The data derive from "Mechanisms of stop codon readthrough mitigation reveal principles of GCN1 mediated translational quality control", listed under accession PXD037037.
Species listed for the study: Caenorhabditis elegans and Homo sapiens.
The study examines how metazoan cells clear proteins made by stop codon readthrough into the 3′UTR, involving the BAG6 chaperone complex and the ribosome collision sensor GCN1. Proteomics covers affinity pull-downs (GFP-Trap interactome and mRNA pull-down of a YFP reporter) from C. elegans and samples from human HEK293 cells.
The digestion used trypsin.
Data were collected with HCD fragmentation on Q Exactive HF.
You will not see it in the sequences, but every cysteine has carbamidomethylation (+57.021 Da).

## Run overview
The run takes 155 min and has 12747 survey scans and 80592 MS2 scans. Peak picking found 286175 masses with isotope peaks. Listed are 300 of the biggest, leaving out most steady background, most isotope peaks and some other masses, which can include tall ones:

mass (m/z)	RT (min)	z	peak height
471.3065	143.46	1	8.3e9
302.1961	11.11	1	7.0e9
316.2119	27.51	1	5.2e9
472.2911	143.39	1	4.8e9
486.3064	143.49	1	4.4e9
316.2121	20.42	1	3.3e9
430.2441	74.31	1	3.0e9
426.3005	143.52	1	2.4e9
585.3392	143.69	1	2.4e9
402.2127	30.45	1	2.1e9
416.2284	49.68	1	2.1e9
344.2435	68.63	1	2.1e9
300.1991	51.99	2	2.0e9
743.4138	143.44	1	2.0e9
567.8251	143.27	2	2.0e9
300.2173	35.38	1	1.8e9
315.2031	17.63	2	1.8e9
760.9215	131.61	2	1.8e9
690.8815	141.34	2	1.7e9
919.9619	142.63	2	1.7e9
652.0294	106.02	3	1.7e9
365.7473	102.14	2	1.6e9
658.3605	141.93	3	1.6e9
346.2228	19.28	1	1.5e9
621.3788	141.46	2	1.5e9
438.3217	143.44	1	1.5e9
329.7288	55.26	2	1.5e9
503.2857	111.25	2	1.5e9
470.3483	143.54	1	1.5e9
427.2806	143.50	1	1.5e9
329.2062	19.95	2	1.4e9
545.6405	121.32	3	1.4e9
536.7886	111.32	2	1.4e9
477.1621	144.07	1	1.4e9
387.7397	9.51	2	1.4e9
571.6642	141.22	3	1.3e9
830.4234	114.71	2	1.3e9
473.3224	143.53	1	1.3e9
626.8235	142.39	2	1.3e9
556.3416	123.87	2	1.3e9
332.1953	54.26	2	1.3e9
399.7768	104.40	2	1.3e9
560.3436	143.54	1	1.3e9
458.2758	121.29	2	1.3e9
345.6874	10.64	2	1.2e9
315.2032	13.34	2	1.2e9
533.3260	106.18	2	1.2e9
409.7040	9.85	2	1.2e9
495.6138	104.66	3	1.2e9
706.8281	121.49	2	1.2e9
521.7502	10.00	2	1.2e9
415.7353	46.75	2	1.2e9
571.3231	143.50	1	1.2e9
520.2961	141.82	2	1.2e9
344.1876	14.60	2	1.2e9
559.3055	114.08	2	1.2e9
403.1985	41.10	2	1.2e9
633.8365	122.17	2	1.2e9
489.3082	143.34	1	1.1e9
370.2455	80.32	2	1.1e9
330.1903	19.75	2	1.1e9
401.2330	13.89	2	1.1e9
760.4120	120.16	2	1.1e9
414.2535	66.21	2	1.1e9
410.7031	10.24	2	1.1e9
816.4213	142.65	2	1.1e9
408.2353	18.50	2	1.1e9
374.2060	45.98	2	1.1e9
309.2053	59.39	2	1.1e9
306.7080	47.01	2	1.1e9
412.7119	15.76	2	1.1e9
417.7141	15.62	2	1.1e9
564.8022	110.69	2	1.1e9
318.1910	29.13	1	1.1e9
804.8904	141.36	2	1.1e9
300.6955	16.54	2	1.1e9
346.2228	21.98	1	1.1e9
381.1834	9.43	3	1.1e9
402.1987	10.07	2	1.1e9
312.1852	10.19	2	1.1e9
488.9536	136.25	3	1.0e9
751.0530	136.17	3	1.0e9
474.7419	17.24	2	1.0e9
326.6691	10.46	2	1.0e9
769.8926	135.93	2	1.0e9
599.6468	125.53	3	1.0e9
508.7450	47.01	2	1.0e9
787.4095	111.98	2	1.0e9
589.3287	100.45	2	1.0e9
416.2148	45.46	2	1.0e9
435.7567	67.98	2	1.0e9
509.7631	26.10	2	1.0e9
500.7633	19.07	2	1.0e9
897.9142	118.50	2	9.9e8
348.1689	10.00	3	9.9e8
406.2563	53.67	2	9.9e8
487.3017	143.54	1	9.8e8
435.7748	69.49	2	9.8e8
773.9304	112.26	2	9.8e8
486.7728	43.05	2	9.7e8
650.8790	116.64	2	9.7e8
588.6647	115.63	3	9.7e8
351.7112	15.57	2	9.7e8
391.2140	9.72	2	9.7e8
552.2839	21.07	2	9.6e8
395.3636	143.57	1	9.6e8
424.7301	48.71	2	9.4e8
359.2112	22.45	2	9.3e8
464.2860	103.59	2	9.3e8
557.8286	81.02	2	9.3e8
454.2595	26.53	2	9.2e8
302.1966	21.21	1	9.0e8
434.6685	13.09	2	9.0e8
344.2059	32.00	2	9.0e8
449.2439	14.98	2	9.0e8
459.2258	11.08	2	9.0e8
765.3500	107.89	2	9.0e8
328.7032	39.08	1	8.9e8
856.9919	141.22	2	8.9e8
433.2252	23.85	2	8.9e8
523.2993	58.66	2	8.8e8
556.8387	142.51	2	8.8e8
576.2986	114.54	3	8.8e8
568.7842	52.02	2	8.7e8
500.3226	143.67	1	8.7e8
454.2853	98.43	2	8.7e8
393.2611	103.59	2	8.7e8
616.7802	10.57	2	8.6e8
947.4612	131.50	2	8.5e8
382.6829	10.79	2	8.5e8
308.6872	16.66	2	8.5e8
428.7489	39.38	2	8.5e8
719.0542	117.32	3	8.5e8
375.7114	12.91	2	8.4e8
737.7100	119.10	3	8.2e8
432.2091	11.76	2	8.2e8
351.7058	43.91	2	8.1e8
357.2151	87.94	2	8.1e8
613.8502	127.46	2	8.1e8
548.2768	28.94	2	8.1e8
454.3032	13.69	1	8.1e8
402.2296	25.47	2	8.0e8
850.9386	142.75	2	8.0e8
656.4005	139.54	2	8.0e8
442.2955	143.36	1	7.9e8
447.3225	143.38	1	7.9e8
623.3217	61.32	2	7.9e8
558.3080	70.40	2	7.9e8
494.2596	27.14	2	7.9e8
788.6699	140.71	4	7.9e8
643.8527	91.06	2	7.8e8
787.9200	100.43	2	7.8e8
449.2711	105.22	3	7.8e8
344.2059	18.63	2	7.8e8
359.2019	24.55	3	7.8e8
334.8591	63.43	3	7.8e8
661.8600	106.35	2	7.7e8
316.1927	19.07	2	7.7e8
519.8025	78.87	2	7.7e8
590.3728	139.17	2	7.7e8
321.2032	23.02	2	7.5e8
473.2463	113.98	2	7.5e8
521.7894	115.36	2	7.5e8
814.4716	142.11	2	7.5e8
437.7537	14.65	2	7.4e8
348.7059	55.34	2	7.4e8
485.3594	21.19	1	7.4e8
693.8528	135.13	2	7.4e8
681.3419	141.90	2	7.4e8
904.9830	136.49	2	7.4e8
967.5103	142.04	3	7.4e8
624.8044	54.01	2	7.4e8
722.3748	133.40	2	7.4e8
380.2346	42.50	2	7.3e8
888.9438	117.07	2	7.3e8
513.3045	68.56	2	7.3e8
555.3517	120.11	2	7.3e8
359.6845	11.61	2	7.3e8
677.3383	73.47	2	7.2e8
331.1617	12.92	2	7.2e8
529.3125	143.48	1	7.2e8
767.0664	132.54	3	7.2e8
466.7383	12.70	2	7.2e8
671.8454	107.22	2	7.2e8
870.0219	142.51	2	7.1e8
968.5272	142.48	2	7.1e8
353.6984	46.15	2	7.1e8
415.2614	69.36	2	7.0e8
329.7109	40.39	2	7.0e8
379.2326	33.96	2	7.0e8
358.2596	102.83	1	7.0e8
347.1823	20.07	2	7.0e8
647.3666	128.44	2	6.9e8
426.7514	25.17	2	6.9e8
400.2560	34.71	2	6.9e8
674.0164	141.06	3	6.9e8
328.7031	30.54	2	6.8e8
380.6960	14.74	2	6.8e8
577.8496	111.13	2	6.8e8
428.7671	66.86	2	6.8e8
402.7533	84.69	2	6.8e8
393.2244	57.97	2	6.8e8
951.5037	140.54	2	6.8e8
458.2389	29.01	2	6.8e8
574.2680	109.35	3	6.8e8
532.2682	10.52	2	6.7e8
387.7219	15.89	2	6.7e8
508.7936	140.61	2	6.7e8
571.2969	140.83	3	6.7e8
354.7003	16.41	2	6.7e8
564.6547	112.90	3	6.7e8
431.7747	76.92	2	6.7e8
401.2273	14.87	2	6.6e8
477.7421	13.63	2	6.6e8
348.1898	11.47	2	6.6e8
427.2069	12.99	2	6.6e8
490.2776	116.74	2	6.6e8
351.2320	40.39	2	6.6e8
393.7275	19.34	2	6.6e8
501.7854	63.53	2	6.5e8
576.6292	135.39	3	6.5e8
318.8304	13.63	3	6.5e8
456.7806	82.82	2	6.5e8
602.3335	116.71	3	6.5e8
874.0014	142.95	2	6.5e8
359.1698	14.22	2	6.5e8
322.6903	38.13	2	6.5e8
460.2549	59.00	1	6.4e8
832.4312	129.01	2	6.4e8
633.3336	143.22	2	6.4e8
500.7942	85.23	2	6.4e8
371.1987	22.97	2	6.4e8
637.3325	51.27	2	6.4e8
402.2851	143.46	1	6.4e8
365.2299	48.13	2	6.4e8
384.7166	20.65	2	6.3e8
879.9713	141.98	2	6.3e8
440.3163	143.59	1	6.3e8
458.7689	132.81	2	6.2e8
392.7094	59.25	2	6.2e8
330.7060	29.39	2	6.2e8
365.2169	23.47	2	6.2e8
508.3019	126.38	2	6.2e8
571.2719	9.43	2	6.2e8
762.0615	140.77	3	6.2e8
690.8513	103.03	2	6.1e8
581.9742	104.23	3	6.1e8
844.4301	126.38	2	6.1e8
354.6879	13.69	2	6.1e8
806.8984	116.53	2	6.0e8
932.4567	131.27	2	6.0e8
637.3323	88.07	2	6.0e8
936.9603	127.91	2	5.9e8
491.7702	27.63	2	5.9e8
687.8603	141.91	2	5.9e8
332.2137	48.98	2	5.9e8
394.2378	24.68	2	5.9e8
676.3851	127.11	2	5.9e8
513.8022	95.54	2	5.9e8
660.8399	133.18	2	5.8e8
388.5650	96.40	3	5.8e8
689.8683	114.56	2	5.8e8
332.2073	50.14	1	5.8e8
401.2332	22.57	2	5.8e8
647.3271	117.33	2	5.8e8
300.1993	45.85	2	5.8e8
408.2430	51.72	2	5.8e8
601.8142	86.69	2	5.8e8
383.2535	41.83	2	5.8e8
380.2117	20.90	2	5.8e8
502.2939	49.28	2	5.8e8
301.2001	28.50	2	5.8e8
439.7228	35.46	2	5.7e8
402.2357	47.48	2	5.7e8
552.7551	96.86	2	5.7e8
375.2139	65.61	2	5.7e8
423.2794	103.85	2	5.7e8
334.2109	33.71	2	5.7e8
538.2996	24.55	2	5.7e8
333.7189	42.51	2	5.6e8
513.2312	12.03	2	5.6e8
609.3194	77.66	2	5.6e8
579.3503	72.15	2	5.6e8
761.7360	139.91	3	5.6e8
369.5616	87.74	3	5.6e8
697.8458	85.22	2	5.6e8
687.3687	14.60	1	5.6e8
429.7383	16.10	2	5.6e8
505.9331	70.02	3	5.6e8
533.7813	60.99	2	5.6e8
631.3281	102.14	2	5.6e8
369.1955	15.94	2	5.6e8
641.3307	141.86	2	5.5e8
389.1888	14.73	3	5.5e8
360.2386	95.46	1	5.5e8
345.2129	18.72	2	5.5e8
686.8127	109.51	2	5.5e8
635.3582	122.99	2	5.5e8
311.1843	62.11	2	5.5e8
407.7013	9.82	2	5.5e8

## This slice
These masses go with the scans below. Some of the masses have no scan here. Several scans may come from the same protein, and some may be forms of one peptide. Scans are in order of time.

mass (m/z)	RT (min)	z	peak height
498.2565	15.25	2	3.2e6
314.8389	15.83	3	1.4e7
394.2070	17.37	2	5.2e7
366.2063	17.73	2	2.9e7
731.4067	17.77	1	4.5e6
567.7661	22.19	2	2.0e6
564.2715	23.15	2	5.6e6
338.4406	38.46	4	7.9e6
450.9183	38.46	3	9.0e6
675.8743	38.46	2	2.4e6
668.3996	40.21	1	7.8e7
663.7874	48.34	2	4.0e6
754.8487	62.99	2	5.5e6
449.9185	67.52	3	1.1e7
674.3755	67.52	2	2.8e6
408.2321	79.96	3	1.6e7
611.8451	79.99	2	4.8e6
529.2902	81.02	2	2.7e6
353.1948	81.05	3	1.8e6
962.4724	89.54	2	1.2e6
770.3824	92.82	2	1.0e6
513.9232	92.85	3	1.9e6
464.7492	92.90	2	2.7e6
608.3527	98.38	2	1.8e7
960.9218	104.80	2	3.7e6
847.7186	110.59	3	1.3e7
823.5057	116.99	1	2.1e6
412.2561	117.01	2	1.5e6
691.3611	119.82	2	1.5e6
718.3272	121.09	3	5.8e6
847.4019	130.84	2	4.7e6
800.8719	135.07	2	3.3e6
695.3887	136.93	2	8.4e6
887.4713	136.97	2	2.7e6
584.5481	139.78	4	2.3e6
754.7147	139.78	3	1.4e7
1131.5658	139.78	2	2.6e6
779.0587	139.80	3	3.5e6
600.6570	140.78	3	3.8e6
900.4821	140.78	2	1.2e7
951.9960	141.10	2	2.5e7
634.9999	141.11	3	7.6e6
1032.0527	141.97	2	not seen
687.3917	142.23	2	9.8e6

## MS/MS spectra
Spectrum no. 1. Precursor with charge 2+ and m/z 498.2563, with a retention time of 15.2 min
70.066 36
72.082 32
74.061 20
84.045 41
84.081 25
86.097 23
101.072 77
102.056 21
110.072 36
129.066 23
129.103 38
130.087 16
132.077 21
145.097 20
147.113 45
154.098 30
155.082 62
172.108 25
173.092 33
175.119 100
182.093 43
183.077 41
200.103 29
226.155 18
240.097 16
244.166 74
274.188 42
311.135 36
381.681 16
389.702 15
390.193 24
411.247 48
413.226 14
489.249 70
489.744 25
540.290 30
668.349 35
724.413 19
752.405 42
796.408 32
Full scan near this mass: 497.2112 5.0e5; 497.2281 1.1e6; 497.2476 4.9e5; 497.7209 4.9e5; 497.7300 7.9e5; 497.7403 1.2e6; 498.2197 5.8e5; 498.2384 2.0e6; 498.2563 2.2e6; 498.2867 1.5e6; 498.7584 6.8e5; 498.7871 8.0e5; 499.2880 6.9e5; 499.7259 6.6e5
Assignment: QAQQEHVR, probability 0.99
Source protein: Transcription factor BTF3 homolog (icd-1, Q18885)
Peak annotations: 72.08 immonium V, 84.05 immonium E-H2O, 101.07 a(1), 102.06 immonium E, 110.07 immonium H, 172.11 a(2), 175.12 y(1), 182.09 b(2)-H2O, 183.08 b(2)-NH3, 200.10 b(2), 274.19 y(2), 311.14 b(3)-NH3, 389.70 y(6)-H2O++, 390.19 y(6)-NH3++, 411.25 y(3), 489.25 prec-H2O++, 489.74 prec-NH3++, 540.29 y(4), 668.35 y(5), 796.41 y(6)

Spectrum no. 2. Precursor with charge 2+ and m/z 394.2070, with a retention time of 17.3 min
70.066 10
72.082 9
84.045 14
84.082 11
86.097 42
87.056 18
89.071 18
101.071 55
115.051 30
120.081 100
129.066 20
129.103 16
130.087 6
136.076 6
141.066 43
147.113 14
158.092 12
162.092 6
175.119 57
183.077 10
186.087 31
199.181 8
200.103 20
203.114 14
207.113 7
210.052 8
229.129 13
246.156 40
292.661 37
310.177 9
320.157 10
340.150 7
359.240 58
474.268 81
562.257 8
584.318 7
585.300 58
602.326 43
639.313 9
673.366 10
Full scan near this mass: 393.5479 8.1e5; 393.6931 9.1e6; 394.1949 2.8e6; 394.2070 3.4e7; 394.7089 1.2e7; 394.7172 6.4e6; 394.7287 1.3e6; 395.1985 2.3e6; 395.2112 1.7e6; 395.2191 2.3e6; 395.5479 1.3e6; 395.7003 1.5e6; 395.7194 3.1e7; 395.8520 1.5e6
Assignment: GGAQDLAR, probability 0.95
Source protein: Probable aconitate hydratase, mitochondrial (aco-2, P34455)
Peak annotations: 84.05 immonium Q-NH3, 86.10 immonium L/I, 87.06 a(2), 101.07 immonium Q, 115.05 b(2), 129.07 GA internal, 158.09 a(3), 175.12 y(1), 186.09 b(3), 200.10 AQ internal, 229.13 y(2)-NH3, 246.16 y(2), 292.66 y(5)-H2O++, 359.24 y(3), 474.27 y(4), 584.32 y(5)-H2O, 585.30 y(5)-NH3, 602.33 y(5), 673.37 y(6)

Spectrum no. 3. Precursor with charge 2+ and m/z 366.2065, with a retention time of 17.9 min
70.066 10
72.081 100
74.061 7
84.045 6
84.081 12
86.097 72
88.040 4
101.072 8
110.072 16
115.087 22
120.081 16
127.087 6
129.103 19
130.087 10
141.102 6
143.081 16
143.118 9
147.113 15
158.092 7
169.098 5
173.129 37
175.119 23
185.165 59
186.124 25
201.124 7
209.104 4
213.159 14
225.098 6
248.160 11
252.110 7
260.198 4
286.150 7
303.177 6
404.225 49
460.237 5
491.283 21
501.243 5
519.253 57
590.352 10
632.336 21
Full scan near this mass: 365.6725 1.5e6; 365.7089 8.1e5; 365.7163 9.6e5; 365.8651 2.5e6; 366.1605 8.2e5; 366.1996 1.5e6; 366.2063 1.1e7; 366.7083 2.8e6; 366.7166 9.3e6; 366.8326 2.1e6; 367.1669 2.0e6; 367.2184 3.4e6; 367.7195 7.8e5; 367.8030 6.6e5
Assignment: VLDTGAR, probability 0.99
Source protein: Peroxisomal catalase 1 (ctl-2, Q27487)
Peak annotations: 72.08 immonium V, 74.06 immonium T, 86.10 immonium L/I, 88.04 immonium D, 158.09 y(1)-NH3, 175.12 y(1), 185.17 a(2), 213.16 b(2), 286.15 y(3)-NH3, 303.18 y(3), 404.23 y(4), 501.24 y(5)-H2O, 519.25 y(5), 632.34 y(6)

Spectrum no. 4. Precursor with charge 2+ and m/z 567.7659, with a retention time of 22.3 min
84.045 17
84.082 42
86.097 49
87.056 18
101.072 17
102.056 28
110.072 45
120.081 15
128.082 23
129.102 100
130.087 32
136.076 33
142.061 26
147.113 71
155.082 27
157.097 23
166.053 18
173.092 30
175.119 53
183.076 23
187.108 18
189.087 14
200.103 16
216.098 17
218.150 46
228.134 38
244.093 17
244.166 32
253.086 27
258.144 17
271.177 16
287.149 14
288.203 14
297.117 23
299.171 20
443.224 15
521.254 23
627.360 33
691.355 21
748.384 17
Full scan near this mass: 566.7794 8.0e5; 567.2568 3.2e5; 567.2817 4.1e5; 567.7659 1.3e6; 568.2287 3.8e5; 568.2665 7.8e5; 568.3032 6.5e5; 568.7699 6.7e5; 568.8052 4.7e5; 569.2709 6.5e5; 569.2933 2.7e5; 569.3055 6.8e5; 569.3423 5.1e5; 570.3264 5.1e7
Assignment: EANEGLM[+15.9949]QAR, probability 0.90
Source protein: Myosin-11 (nmy-1, Q20641)
Peak annotations: 84.05 immonium E-H2O, 86.10 immonium L/I, 87.06 immonium N, 101.07 immonium Q, 102.06 a(1), 173.09 a(2), 175.12 y(1), 183.08 b(2)-H2O, 297.12 b(3)-H2O, 521.25 y(4), 627.36 y(6)-CH4SO, 691.36 y(6)

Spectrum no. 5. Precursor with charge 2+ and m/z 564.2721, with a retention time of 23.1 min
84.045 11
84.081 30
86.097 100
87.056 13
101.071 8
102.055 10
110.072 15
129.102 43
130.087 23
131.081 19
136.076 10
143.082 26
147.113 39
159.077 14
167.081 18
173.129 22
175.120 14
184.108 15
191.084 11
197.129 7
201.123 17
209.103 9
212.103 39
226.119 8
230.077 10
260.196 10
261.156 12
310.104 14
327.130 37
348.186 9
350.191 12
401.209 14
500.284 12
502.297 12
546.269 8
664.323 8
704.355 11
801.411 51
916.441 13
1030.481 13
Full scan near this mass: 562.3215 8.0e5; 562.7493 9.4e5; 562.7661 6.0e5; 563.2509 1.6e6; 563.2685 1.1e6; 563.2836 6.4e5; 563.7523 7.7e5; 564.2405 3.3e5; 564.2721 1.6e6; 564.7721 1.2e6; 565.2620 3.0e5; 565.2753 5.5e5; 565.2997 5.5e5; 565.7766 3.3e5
Assignment: PNDPSDNQLK, probability 0.99
Source protein: Peroxisomal catalase 1 (ctl-2, Q27487) (or a close relative)
Peak annotations: 84.05 immonium Q-NH3, 84.08 immonium K-NH3, 86.10 immonium L/I, 87.06 immonium N, 101.07 immonium Q, 129.10 y(1)-H2O, 130.09 y(1)-NH3, 147.11 y(1), 184.11 a(2), 212.10 b(2), 230.08 ND internal, 260.20 y(2), 310.10 b(3)-NH3, 327.13 b(3), 401.21 y(7)++, 502.30 y(4), 704.36 y(6), 801.41 y(7), 916.44 y(8), 1030.48 y(9)

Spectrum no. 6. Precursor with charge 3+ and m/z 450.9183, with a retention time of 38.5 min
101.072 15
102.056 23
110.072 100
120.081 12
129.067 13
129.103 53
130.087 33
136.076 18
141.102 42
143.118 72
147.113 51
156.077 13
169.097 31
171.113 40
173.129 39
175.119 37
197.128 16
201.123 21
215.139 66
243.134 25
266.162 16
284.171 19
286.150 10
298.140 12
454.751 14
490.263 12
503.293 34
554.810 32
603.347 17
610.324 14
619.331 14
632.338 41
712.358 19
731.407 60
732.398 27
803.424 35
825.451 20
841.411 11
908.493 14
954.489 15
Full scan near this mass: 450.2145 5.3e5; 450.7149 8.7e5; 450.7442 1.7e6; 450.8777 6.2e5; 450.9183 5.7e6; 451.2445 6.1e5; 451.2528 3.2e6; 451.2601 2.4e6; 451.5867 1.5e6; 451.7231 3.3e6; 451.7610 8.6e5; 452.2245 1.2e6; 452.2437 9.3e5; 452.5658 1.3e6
Assignment: LETVPREEIHK, probability 0.99
Source protein: Branched-chain-amino-acid aminotransferase, cytosolic (bcat-1, P54688)
Peak annotations: 102.06 immonium E, 110.07 immonium H, 129.10 y(1)-H2O, 130.09 y(1)-NH3, 147.11 y(1), 215.14 a(2), 243.13 b(2), 266.16 y(2)-H2O, 284.17 y(2), 454.75 y(7)++, 554.81 y(9)++, 610.32 y(10)-H2O++, 619.33 y(10)++, 825.45 b(7), 908.49 y(7), 954.49 b(8)

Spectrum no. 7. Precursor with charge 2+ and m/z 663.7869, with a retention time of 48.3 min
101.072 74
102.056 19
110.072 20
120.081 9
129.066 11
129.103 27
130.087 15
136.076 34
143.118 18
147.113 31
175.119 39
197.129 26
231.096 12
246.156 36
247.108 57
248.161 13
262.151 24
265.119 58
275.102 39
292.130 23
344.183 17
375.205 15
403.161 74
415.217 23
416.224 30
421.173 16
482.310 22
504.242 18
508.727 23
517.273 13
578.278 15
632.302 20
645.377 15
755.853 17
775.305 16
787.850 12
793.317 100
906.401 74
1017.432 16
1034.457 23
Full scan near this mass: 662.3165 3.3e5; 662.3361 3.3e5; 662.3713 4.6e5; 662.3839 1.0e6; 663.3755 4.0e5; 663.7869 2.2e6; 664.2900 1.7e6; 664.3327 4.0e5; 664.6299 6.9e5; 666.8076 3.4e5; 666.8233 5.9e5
Assignment: EYQIECEEAR, probability 0.99
Source protein: Myosin-11 (nmy-1, Q20641)
Peak annotations: 101.07 immonium Q, 102.06 a(1), 136.08 immonium Y, 175.12 y(1), 246.16 y(2), 265.12 a(2), 275.10 b(2)-H2O, 292.13 YQ internal, 403.16 b(3)-H2O, 421.17 b(3), 504.24 y(4), 508.73 y(8)-H2O++, 775.31 y(6)-H2O, 793.32 y(6), 906.40 y(7), 1017.43 y(8)-NH3, 1034.46 y(8)

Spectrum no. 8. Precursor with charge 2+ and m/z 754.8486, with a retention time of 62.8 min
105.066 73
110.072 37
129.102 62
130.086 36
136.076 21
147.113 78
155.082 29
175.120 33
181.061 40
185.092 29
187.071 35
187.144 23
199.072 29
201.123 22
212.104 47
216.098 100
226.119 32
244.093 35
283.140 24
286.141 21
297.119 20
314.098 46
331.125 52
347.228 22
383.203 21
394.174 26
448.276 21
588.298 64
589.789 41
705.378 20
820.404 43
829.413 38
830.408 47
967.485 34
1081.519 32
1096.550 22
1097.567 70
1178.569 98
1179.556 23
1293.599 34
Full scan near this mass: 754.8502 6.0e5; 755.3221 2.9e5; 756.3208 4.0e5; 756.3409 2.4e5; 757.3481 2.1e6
Assignment: SQDPNFDEQTSLK, probability 0.99
Source protein: 2-oxoisovalerate dehydrogenase subunit alpha, mitochondrial (bckd-1A, O45924)
Peak annotations: 129.10 y(1)-H2O, 130.09 y(1)-NH3, 147.11 y(1), 199.07 b(2)-NH3, 201.12 SL internal, 212.10 PN internal, 216.10 b(2), 244.09 QD internal, 314.10 b(3)-NH3, 331.13 b(3), 347.23 y(3), 448.28 y(4), 589.79 y(10)++, 705.38 y(6), 820.40 y(7), 1081.52 y(9), 1178.57 y(10), 1293.60 y(11)

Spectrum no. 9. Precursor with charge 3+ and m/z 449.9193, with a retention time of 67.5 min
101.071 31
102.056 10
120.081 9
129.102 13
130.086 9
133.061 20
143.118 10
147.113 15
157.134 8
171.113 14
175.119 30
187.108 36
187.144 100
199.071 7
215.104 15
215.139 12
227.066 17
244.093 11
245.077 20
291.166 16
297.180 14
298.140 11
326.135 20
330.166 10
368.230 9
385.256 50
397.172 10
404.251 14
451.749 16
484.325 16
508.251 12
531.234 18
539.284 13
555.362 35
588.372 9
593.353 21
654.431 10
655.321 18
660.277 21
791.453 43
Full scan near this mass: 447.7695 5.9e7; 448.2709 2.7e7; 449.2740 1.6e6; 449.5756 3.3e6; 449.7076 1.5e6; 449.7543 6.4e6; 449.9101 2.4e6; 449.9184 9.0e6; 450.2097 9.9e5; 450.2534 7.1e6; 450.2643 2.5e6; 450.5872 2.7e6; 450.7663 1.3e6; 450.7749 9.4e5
Assignment: TLDVQPTPHLAR, probability 0.90
Source protein: Tr-type G domain-containing protein (eftu-2, Q23463)
Peak annotations: 101.07 immonium Q, 175.12 y(1), 187.14 a(2), 215.14 b(2), 297.18 y(5)++, 330.17 b(3), 451.75 y(8)-NH3++, 539.28 b(5)-H2O, 593.35 y(5), 791.45 y(7)

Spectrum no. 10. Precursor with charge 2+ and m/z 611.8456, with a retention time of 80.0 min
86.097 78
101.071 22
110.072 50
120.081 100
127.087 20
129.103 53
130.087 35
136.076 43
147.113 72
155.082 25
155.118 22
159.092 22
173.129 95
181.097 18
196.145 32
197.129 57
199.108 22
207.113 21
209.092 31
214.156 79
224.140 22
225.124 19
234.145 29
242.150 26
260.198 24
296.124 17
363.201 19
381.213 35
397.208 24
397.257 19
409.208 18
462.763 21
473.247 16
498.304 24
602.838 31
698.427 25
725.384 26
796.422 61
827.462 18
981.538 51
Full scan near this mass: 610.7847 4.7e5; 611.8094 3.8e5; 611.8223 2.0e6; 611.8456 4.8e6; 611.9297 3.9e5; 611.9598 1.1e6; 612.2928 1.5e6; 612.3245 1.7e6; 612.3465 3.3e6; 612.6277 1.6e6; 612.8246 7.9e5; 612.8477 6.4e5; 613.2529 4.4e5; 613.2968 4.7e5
Assignment: QLGPESLTHLK, probability 0.99
Source protein: Transcription factor BTF3 homolog (icd-1, Q18885)
Peak annotations: 86.10 immonium L/I, 101.07 a(1), 110.07 immonium H, 127.09 GP-CO internal, 129.10 y(1)-H2O, 130.09 y(1)-NH3, 147.11 y(1), 155.08 GP internal, 214.16 a(2), 224.14 b(2)-H2O, 225.12 b(2)-NH3, 242.15 b(2), 260.20 y(2), 397.21 LGPE internal, 397.26 y(3), 462.76 y(8)++, 473.25 b(9)-H2O++, 498.30 y(4), 602.84 prec-H2O++, 698.43 y(6), 725.38 b(7), 827.46 y(7), 981.54 y(9)

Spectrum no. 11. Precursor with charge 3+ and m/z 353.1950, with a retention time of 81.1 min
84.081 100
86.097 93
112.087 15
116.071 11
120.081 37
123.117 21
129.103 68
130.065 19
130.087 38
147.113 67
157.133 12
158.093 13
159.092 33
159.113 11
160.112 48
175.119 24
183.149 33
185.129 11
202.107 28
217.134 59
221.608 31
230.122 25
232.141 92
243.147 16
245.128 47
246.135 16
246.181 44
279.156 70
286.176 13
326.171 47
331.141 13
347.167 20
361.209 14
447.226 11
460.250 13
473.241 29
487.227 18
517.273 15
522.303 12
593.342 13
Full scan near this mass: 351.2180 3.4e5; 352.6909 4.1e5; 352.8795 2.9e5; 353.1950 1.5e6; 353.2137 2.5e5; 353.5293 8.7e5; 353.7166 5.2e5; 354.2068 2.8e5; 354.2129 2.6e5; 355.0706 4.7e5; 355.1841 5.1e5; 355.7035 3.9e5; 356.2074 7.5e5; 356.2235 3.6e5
Assignment: KN[+0.9840]GWPLDVK, probability 0.90
Source protein: Probable aconitate hydratase, mitochondrial (aco-2, P34455)
Peak annotations: 84.08 immonium K-NH3, 86.10 immonium L/I, 129.10 y(1)-H2O, 130.09 y(1)-NH3, 147.11 y(1), 159.09 immonium W, 246.18 y(2), 286.18 y(5)++, 326.17 PLD internal, 361.21 y(3), 447.23 b(8)-H2O++, 487.23 b(4)

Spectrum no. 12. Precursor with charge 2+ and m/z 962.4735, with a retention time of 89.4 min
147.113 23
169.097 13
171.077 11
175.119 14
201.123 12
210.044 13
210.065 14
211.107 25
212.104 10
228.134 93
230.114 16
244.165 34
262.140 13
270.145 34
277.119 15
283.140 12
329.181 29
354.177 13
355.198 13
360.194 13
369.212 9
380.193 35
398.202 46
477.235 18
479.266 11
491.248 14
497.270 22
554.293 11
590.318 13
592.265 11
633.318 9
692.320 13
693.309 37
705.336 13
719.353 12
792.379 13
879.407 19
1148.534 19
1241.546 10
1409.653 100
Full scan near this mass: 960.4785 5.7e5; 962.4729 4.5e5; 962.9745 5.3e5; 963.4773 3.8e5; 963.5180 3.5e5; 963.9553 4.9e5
Assignment: VQTSVPANTFSVTGSADN[+0.9840]K, probability 0.99
Source protein: Transcription factor BTF3 homolog (icd-1, Q18885)
Peak annotations: 147.11 y(1), 169.10 PA internal, 201.12 VT internal, 211.11 b(2)-NH3, 212.10 QT-H2O internal, 228.13 b(2), 230.11 QT internal, 262.14 y(2), 283.14 PAN internal, 329.18 b(3), 355.20 SVPA internal, 398.20 b(4)-H2O, 497.27 b(5)-H2O, 592.27 y(6), 693.31 y(7), 705.34 y(14)++, 792.38 y(8), 879.41 y(9), 1241.55 y(12), 1409.65 y(14)

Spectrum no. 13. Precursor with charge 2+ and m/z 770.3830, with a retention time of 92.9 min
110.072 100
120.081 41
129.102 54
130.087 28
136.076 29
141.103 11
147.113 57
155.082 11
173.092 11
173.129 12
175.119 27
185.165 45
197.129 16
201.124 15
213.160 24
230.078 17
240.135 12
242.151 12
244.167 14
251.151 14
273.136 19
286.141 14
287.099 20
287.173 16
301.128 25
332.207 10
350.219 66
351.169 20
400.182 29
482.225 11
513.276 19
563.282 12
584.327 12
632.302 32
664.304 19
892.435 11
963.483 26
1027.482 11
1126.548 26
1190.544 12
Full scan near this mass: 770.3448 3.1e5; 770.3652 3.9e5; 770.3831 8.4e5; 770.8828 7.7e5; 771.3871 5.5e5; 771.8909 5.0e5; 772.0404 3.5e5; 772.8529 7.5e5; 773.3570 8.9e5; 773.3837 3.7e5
Assignment: VLHYASELFEGM[+15.9949]K, probability 0.99
Source protein: Branched-chain-amino-acid aminotransferase, cytosolic (bcat-1, P54688)
Peak annotations: 110.07 immonium H, 120.08 immonium F, 129.10 y(1)-H2O, 130.09 y(1)-NH3, 136.08 immonium Y, 147.11 y(1), 185.17 a(2), 213.16 b(2), 251.15 LH internal, 273.14 HY-CO internal, 287.17 y(3)-CH4SO, 301.13 HY internal, 332.21 b(3)-H2O, 350.22 b(3), 351.17 y(3), 563.28 y(5)-CH4SO, 632.30 y(11)-CH4SO++, 664.30 y(11)++, 892.44 y(8)-CH4SO, 963.48 y(9)-CH4SO, 1027.48 y(9), 1126.55 y(10)-CH4SO, 1190.54 y(10)

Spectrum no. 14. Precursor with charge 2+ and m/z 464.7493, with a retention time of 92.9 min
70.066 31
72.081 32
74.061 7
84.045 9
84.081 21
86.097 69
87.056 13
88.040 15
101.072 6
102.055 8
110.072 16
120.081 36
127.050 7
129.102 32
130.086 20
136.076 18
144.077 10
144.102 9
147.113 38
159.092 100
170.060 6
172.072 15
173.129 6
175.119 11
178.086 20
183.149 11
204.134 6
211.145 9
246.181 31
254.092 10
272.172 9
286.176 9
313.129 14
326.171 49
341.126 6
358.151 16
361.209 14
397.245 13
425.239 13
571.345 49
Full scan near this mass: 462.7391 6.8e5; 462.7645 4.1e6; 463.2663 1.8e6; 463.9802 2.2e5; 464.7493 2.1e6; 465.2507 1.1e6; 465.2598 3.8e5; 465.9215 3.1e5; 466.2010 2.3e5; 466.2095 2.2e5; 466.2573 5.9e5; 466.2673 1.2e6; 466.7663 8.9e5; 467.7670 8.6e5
Against scan 11, the neutral mass is about 129.08 Da lighter. Shared peaks include scan 11's y(1), y(2), y(3) and y(5)++. Shifted by that mass: that scan's b(4) to 358.15 (b(3) here).
Assignment: NGWPLDVK, probability 0.99
Source protein: Probable aconitate hydratase, mitochondrial (aco-2, P34455)
Peak annotations: 70.07 immonium P, 72.08 immonium V, 84.08 immonium K-NH3, 86.10 immonium L/I, 87.06 a(1), 88.04 immonium D, 129.10 y(1)-H2O, 130.09 y(1)-NH3, 144.08 a(2), 147.11 y(1), 159.09 immonium W, 172.07 b(2), 183.15 PL-CO internal, 211.15 PL internal, 246.18 y(2), 286.18 y(5)++, 326.17 PLD internal, 341.13 b(3)-NH3, 358.15 b(3), 361.21 y(3), 425.24 PLDV internal, 571.35 y(5)

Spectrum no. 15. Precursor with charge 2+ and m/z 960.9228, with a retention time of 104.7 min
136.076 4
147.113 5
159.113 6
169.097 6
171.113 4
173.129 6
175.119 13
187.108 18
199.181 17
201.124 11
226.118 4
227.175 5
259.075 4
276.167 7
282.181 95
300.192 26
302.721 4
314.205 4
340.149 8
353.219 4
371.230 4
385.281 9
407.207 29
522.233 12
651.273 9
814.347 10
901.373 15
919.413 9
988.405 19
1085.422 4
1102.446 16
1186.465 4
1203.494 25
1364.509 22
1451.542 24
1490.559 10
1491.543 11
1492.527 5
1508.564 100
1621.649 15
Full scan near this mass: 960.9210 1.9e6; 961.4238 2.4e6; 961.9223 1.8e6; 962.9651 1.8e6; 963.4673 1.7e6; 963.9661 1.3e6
Assignment: none found

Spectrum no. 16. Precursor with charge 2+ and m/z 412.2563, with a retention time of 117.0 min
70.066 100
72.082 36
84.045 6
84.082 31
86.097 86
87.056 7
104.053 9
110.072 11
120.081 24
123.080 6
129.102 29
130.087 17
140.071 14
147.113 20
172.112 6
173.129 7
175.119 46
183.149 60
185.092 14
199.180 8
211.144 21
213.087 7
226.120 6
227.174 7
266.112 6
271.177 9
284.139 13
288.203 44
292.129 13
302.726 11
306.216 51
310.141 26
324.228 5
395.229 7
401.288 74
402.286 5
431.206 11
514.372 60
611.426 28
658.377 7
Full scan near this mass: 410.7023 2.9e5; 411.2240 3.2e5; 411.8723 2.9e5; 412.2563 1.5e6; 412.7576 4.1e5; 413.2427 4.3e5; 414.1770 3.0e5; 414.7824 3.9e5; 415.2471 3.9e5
Assignment: [-17.0265]-QTPLLIR, probability 0.98
Source protein: Peroxisomal catalase 1 (ctl-2, Q27487) (or a close relative)
Peak annotations: 70.07 immonium P, 84.05 a(1), 86.10 immonium L/I, 175.12 y(1), 183.15 PL-CO internal, 185.09 a(2), 199.18 LL-CO internal, 211.14 PL internal, 213.09 b(2), 227.17 LL internal, 271.18 y(2)-NH3, 288.20 y(2), 292.13 b(3)-H2O, 306.22 y(5)++, 310.14 b(3), 324.23 PLL internal, 401.29 y(3), 514.37 y(4), 611.43 y(5)

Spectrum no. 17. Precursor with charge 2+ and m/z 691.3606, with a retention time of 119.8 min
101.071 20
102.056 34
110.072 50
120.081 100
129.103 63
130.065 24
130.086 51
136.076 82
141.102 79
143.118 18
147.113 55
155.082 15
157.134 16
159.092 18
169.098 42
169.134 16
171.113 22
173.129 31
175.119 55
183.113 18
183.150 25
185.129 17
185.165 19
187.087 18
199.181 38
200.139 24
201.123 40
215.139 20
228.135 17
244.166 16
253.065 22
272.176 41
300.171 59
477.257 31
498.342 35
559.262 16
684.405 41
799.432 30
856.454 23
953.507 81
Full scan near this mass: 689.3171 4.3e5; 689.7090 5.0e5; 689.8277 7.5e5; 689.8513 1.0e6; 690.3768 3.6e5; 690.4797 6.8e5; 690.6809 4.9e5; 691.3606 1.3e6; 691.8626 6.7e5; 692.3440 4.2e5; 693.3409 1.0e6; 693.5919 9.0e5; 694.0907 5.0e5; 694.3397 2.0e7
Assignment: LWEPGN[+0.9840]GEPLIR, probability 0.99
Source protein: Striatin N-terminal domain-containing protein (cash-1, A0A486WY88)
Peak annotations: 102.06 immonium E, 159.09 immonium W, 175.12 y(1), 272.18 a(2), 300.17 b(2), 477.26 y(9)++, 498.34 y(4), 684.41 y(6), 799.43 y(7), 856.45 y(8), 953.51 y(9)

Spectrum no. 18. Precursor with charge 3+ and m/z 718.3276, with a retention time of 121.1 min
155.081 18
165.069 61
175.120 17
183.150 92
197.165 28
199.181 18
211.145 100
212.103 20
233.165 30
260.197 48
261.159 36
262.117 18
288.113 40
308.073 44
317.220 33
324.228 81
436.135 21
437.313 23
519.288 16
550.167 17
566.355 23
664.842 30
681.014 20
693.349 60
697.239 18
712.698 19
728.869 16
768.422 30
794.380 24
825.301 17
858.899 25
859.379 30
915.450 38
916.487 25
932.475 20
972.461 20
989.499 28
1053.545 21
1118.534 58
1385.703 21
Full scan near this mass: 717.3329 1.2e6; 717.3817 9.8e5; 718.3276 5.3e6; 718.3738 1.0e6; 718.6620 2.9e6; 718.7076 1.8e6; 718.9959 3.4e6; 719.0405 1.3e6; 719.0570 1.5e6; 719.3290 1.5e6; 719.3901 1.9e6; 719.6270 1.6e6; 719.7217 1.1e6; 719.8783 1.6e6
Assignment: M[+15.9949]CQNFAGPLGECHDFIIK, probability 0.99
Source protein: Peroxisomal catalase 1 (ctl-2, Q27487)
Peak annotations: 260.20 y(2), 308.07 b(2), 436.14 b(3), 550.17 b(4), 664.84 y(11)++, 693.35 y(12)++, 697.24 b(5), 728.87 y(13)++, 825.30 b(7), 915.45 y(7)-NH3, 932.48 y(7), 1118.53 y(9), 1385.70 y(12)

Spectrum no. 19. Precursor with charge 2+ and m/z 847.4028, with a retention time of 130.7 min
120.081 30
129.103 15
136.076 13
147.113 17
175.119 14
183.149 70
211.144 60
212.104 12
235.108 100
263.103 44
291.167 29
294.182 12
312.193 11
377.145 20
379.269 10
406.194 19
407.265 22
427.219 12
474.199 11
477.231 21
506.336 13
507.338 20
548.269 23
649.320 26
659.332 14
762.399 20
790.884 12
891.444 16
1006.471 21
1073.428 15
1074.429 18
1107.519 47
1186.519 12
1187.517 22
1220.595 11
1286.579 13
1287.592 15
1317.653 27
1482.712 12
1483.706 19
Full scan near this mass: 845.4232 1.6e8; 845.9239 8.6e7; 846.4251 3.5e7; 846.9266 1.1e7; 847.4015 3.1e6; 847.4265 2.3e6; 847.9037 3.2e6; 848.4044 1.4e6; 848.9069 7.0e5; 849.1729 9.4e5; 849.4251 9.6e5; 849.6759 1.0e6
Assignment: DFNPLTDELTAADGSK, probability 0.99
Source protein: Probable aconitate hydratase, mitochondrial (aco-2, P34455)
Peak annotations: 120.08 immonium F, 129.10 y(1)-H2O, 147.11 y(1), 183.15 PL-CO internal, 211.14 PL internal, 212.10 NP internal, 235.11 a(2), 263.10 b(2), 291.17 y(3), 294.18 PLT-H2O internal, 312.19 PLT internal, 377.15 b(3), 406.19 y(4), 427.22 PLTD internal, 474.20 b(4), 477.23 y(5), 548.27 y(6), 649.32 y(7), 659.33 y(13)++, 762.40 y(8), 891.44 y(9), 1006.47 y(10), 1107.52 y(11), 1220.60 y(12), 1317.65 y(13)

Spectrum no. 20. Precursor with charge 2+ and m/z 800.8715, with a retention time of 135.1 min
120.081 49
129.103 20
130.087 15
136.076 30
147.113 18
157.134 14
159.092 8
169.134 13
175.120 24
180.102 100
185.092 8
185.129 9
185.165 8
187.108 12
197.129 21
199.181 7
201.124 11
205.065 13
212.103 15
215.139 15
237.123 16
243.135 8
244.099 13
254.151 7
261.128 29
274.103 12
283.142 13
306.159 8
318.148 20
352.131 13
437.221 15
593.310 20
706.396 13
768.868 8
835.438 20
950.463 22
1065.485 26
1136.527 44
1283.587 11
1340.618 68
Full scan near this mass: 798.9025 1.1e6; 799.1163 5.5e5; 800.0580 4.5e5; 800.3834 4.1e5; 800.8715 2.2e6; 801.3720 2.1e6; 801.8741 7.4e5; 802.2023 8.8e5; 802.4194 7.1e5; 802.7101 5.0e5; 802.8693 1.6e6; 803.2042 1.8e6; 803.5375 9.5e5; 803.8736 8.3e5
Assignment: IM[+15.9949]GFADDEISSIMR, probability 0.99
Source protein: Myosin-11 (nmy-1, Q20641)
Peak annotations: 120.08 immonium F, 175.12 y(1), 197.13 b(2)-CH4SO, 201.12 IS internal, 205.07 M[+15.9949]G internal, 215.14 EI-CO internal, 243.14 EI internal, 254.15 b(3)-CH4SO, 261.13 b(2), 306.16 y(2), 318.15 b(3), 352.13 M[+15.9949]GF internal, 593.31 y(5), 706.40 y(6), 768.87 prec-CH4SO++, 835.44 y(7), 950.46 y(8), 1065.49 y(9), 1136.53 y(10), 1283.59 y(11), 1340.62 y(12)

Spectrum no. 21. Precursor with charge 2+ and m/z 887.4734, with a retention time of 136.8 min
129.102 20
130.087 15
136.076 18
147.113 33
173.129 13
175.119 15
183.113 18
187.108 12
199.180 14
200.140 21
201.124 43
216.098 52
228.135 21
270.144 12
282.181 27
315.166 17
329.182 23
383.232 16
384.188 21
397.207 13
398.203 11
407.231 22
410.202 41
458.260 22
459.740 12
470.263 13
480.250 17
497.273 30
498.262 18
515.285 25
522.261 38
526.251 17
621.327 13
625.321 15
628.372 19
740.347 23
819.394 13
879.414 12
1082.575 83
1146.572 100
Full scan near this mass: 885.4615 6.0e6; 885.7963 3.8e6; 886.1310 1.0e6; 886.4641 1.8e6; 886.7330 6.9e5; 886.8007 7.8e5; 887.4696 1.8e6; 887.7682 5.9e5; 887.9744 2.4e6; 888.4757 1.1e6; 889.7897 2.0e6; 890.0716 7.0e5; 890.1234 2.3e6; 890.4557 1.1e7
Assignment: LSVTNIPGIEEVN[+0.9840]M[+15.9949]IK, probability 0.99
Source protein: Transcription factor BTF3 homolog (icd-1, Q18885)
Peak annotations: 129.10 y(1)-H2O, 130.09 y(1)-NH3, 147.11 y(1), 173.13 a(2), 183.11 b(2)-H2O, 187.11 SV internal, 200.14 NI-CO internal, 201.12 b(2), 216.10 TN internal, 228.14 NI internal, 282.18 b(3)-H2O, 315.17 VTN internal, 329.18 TNI internal, 383.23 b(4)-H2O, 397.21 PGIE internal, 407.23 y(3), 458.26 y(4)-CH4SO, 497.27 b(5)-H2O, 498.26 b(5)-NH3, 515.29 b(5), 522.26 y(4), 526.25 PGIEE internal, 621.33 y(5), 625.32 PGIEEV internal, 628.37 b(6), 879.41 y(7), 1082.58 y(10)-CH4SO, 1146.57 y(10)

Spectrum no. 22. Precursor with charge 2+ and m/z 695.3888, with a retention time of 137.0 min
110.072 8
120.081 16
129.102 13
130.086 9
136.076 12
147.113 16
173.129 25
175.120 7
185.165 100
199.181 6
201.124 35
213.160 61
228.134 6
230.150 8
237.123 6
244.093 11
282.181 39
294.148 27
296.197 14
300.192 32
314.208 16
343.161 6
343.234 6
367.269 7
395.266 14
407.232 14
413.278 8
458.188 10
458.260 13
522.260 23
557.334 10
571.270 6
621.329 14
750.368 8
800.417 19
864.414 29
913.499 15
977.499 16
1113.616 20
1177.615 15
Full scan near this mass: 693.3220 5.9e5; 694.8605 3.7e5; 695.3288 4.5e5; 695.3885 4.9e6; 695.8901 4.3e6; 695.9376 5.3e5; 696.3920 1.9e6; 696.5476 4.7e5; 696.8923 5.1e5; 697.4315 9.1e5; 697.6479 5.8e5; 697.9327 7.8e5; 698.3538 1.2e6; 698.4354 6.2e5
Assignment: VLSLLNEVDIM[+15.9949]K, probability 0.99
Source protein: Myosin-11 (nmy-1, Q20641)
Peak annotations: 129.10 y(1)-H2O, 130.09 y(1)-NH3, 147.11 y(1), 173.13 LS-CO internal, 185.17 a(2), 201.12 LS internal, 213.16 b(2), 228.13 LN internal, 230.15 y(2)-CH4SO, 244.09 NE internal, 282.18 b(3)-H2O, 294.15 y(2), 296.20 LSL-H2O internal, 300.19 b(3), 314.21 LSL internal, 343.16 NEV internal, 343.23 y(3)-CH4SO, 395.27 b(4)-H2O, 407.23 y(3), 413.28 b(4), 458.19 NEVD internal, 458.26 y(4)-CH4SO, 522.26 y(4), 557.33 y(5)-CH4SO, 621.33 y(5), 750.37 y(6), 800.42 y(7)-CH4SO, 864.41 y(7), 913.50 y(8)-CH4SO, 977.50 y(8), 1113.62 y(10)-CH4SO, 1177.62 y(10)

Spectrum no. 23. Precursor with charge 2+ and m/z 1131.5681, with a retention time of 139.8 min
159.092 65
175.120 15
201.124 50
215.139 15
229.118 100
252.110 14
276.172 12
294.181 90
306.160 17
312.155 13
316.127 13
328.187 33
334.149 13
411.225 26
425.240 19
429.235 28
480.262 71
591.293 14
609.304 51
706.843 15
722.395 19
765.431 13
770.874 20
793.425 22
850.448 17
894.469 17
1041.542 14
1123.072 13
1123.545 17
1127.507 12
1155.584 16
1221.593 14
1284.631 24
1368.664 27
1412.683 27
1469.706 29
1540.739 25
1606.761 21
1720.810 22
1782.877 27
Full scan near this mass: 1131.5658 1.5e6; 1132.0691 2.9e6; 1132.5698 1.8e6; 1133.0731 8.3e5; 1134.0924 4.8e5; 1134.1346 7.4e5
Assignment: VEVTLNHTFNEQQIEWFK, probability 0.99
Source protein: Probable aconitate hydratase, mitochondrial (aco-2, P34455)
Peak annotations: 159.09 immonium W, 201.12 a(2), 215.14 TL internal, 229.12 b(2), 252.11 NH internal, 276.17 y(2)-H2O, 294.18 y(2), 328.19 b(3), 411.23 b(4)-H2O, 429.24 b(4), 480.26 y(3), 591.29 y(4)-H2O, 609.30 y(4), 706.84 b(12)++, 722.40 y(5), 765.43 a(7), 770.87 b(13)++, 793.43 b(7), 850.45 y(6), 894.47 b(8), 1041.54 b(9), 1155.58 b(10), 1221.59 y(9), 1284.63 b(11), 1368.66 y(10), 1412.68 b(12), 1469.71 y(11), 1540.74 b(13), 1606.76 y(12), 1720.81 y(13), 1782.88 b(15)

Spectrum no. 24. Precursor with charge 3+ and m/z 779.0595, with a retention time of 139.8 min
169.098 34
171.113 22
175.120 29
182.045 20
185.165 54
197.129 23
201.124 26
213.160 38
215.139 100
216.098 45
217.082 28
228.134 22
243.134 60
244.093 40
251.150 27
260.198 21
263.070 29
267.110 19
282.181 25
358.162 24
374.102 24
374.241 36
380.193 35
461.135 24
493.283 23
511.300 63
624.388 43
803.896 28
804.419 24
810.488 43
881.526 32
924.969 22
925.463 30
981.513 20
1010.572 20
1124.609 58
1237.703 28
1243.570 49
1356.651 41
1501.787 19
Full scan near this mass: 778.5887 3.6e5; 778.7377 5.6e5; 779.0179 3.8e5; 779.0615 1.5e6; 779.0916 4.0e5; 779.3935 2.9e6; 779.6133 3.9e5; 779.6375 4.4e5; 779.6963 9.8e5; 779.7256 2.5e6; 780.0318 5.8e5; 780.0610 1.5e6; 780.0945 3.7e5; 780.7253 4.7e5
Assignment: IEDM[+15.9949]SELTYLNEASVLHNLK, probability 0.99
Source protein: Myosin-11 (nmy-1, Q20641)
Peak annotations: 185.17 VL-CO internal, 213.16 VL internal, 215.14 a(2), 216.10 NE-CO internal, 217.08 SE internal, 228.13 LN internal, 243.13 b(2), 244.09 NE internal, 251.15 LH internal, 260.20 y(2), 263.07 DM[+15.9949] internal, 358.16 b(3), 374.24 y(3), 511.30 y(4), 624.39 y(5), 810.49 y(7), 881.53 y(8), 1010.57 y(9), 1124.61 y(10), 1237.70 y(11), 1501.79 y(13)

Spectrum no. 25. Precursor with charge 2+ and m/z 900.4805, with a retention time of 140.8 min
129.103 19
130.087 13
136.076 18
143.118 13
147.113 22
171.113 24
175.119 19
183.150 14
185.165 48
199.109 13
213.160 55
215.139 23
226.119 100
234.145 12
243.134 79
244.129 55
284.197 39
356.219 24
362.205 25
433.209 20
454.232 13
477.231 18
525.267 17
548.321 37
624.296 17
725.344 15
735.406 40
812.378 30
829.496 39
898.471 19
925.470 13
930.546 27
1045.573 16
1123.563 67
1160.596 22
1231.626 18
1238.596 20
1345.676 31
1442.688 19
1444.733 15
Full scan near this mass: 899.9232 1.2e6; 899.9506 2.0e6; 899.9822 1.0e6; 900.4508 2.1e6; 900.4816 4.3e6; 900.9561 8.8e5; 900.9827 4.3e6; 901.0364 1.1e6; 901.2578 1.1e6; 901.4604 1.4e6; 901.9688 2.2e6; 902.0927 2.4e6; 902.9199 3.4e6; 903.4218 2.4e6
Assignment: LEIVNADDTPALPIYR, probability 0.99
Source protein: 2-oxoisovalerate dehydrogenase subunit alpha, mitochondrial (bckd-1A, O45924)
Peak annotations: 136.08 immonium Y, 175.12 y(1), 215.14 a(2), 243.13 b(2), 356.22 b(3), 548.32 y(4), 829.50 y(7), 930.55 y(8), 1045.57 y(9), 1160.60 y(10), 1231.63 y(11), 1345.68 y(12), 1444.73 y(13)

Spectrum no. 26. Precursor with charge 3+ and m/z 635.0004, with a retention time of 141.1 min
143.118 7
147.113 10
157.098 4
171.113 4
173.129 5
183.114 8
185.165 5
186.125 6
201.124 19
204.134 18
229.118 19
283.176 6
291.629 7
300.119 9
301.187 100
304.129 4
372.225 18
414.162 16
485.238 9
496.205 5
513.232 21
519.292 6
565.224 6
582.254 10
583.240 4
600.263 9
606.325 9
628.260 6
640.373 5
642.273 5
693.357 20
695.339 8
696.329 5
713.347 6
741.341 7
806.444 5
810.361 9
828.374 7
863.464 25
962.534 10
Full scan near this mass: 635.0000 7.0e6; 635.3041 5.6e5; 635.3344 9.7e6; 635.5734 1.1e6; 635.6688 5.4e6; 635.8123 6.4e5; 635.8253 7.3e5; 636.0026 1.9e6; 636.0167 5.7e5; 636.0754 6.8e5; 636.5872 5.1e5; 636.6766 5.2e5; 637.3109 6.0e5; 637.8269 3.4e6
Assignment: IDPSDNVSIVGLSSFAPGK, probability 0.99
Source protein: Probable aconitate hydratase, mitochondrial (aco-2, P34455)
Peak annotations: 143.12 GL-CO internal, 147.11 y(1), 157.10 VG internal, 171.11 GL internal, 186.13 y(2)-H2O, 201.12 a(2), 204.13 y(2), 229.12 b(2), 283.18 y(3)-H2O, 300.12 DPS internal, 301.19 y(3), 372.23 y(4), 414.16 PSDN internal, 513.23 PSDNV internal, 519.29 y(5), 600.26 PSDNVS internal, 606.33 y(6), 642.27 b(6), 693.36 y(7), 713.35 a(7), 741.34 b(7), 806.44 y(8), 810.36 b(8)-H2O, 828.37 b(8), 863.46 y(9), 962.53 y(10)

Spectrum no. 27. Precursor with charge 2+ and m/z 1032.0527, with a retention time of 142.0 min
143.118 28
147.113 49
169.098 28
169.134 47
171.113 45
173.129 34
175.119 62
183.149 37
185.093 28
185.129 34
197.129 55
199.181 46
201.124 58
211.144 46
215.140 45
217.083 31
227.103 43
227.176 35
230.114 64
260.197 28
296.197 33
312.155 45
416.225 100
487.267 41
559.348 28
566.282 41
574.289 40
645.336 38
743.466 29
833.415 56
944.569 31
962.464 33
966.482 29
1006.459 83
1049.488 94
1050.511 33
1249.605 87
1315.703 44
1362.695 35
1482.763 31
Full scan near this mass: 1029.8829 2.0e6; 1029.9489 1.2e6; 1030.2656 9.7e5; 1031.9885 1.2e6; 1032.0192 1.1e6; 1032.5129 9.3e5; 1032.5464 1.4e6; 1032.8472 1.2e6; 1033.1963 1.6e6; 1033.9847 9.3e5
Assignment: VADPVVTFNETVIETSTLK, probability 0.60; else none of these, probability 0.40
Source protein: Tr-type G domain-containing protein (eftu-2, Q23463), if the peptide is right
Peak annotations: 143.12 a(2), 147.11 y(1), 171.11 b(2), 260.20 y(2), 1482.76 y(13)

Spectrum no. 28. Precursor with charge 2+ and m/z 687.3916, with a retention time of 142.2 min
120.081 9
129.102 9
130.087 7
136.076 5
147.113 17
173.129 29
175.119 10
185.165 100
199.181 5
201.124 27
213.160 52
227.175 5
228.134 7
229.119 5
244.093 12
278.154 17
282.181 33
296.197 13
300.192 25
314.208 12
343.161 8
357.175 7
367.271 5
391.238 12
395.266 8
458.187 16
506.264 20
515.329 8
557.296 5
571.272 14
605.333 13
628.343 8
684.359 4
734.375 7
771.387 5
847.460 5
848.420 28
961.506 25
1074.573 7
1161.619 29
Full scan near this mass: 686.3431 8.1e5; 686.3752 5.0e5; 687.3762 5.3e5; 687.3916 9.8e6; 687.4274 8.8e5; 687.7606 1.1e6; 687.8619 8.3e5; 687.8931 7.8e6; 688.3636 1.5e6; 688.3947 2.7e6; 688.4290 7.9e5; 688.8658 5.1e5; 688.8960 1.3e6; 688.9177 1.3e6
Compared with scan 22, this peptide measures about 15.99 Da lighter. Recurring here: that scan's b(2), b(3) and y(1). Moved by the same mass: that scan's y(2) to 278.15, y(3) to 391.24, y(4) to 506.26, y(5) to 605.33, y(6) to 734.38.
Assignment: VLSLLNEVDIMK, probability 0.99
Source protein: Myosin-11 (nmy-1, Q20641)
Peak annotations: 129.10 y(1)-H2O, 130.09 y(1)-NH3, 147.11 y(1), 173.13 LS-CO internal, 185.17 a(2), 199.18 LL-CO internal, 201.12 LS internal, 213.16 b(2), 227.18 LL internal, 228.13 LN internal, 229.12 EV internal, 244.09 NE internal, 278.15 y(2), 282.18 b(3)-H2O, 296.20 LSL-H2O internal, 300.19 b(3), 314.21 LSL internal, 343.16 NEV internal, 357.18 LNE internal, 391.24 y(3), 395.27 b(4)-H2O, 458.19 NEVD internal, 506.26 y(4), 605.33 y(5), 734.38 y(6), 848.42 y(7), 961.51 y(8), 1161.62 y(10)

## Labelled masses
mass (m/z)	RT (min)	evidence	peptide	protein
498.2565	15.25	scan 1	QAQQEHVR	icd-1
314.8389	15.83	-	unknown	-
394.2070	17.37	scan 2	GGAQDLAR	aco-2
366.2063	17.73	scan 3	VLDTGAR	ctl-2
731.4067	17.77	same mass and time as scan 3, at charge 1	VLDTGAR	ctl-2
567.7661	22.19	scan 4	EANEGLM[+15.9949]QAR	nmy-1
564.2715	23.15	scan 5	PNDPSDNQLK	ctl-2 (or a close relative)
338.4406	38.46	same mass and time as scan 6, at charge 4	LETVPREEIHK	bcat-1
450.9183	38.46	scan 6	LETVPREEIHK	bcat-1
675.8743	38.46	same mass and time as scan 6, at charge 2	LETVPREEIHK	bcat-1
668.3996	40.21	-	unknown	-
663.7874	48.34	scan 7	EYQIECEEAR	nmy-1
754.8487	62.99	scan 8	SQDPNFDEQTSLK	bckd-1A
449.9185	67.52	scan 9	TLDVQPTPHLAR	eftu-2
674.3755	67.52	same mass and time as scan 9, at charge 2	TLDVQPTPHLAR	eftu-2
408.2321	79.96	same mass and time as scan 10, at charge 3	QLGPESLTHLK	icd-1
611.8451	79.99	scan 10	QLGPESLTHLK	icd-1
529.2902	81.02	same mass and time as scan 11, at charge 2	KN[+0.9840]GWPLDVK	aco-2
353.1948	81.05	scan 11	KN[+0.9840]GWPLDVK	aco-2
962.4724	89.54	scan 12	VQTSVPANTFSVTGSADN[+0.9840]K	icd-1
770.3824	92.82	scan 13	VLHYASELFEGM[+15.9949]K	bcat-1
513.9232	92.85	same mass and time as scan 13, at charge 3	VLHYASELFEGM[+15.9949]K	bcat-1
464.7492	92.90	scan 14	NGWPLDVK	aco-2
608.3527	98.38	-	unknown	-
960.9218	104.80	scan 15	unknown	-
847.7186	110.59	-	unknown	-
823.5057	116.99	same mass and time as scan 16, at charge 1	[-17.0265]-QTPLLIR	ctl-2 (or a close relative)
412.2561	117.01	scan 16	[-17.0265]-QTPLLIR	ctl-2 (or a close relative)
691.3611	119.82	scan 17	LWEPGN[+0.9840]GEPLIR	cash-1
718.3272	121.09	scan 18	M[+15.9949]CQNFAGPLGECHDFIIK	ctl-2
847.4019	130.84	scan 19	DFNPLTDELTAADGSK	aco-2
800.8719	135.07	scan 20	IM[+15.9949]GFADDEISSIMR	nmy-1
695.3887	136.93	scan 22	VLSLLNEVDIM[+15.9949]K	nmy-1
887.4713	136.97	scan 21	LSVTNIPGIEEVN[+0.9840]M[+15.9949]IK	icd-1
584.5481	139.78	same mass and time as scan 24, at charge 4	IEDM[+15.9949]SELTYLNEASVLHNLK	nmy-1
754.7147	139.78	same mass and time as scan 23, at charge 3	VEVTLNHTFNEQQIEWFK	aco-2
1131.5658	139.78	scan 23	VEVTLNHTFNEQQIEWFK	aco-2
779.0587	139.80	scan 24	IEDM[+15.9949]SELTYLNEASVLHNLK	nmy-1
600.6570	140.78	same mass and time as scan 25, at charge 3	LEIVNADDTPALPIYR	bckd-1A
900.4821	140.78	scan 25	LEIVNADDTPALPIYR	bckd-1A
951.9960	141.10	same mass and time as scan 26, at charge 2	IDPSDNVSIVGLSSFAPGK	aco-2
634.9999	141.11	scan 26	IDPSDNVSIVGLSSFAPGK	aco-2
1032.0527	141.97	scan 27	VADPVVTFNETVIETSTLK (uncertain)	eftu-2, if the peptide is right
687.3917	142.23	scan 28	VLSLLNEVDIMK	nmy-1

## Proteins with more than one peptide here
- Scans 1, 10, 12 and 21: 4 peptides of Transcription factor BTF3 homolog (icd-1, Q18885). These scans cover residues 14-21, 53-68, 81-99 and 111-121 of its 161 residues.
- Scans 2, 11, 14, 19, 23 and 26: 6 peptides of Probable aconitate hydratase, mitochondrial (aco-2, P34455). These scans cover residues 132-139, 367-375, 503-518, 712-730 and 744-761 of its 777 residues.
- Scans 3, 5, 16 and 18: 4 peptides of Peroxisomal catalase 1 (ctl-2, Q27487). These scans cover residues 2-11, 102-108, 445-451 and 454-471 of its 500 residues. 2 of the peptides could also come from a close relative.
- Scans 4, 7, 20, 22, 24 and 28: 5 peptides of Myosin-11 (nmy-1, Q20641). These scans cover residues 80-99, 342-355, 1482-1493, 1653-1662 and 1691-1700 of its 1963 residues.
- Scans 6 and 13: 2 peptides of Branched-chain-amino-acid aminotransferase, cytosolic (bcat-1, P54688). These scans cover residues 27-37 and 110-122 of its 415 residues.
- Scans 8 and 25: 2 peptides of 2-oxoisovalerate dehydrogenase subunit alpha, mitochondrial (bckd-1A, O45924). These scans cover residues 48-63 and 75-87 of its 431 residues.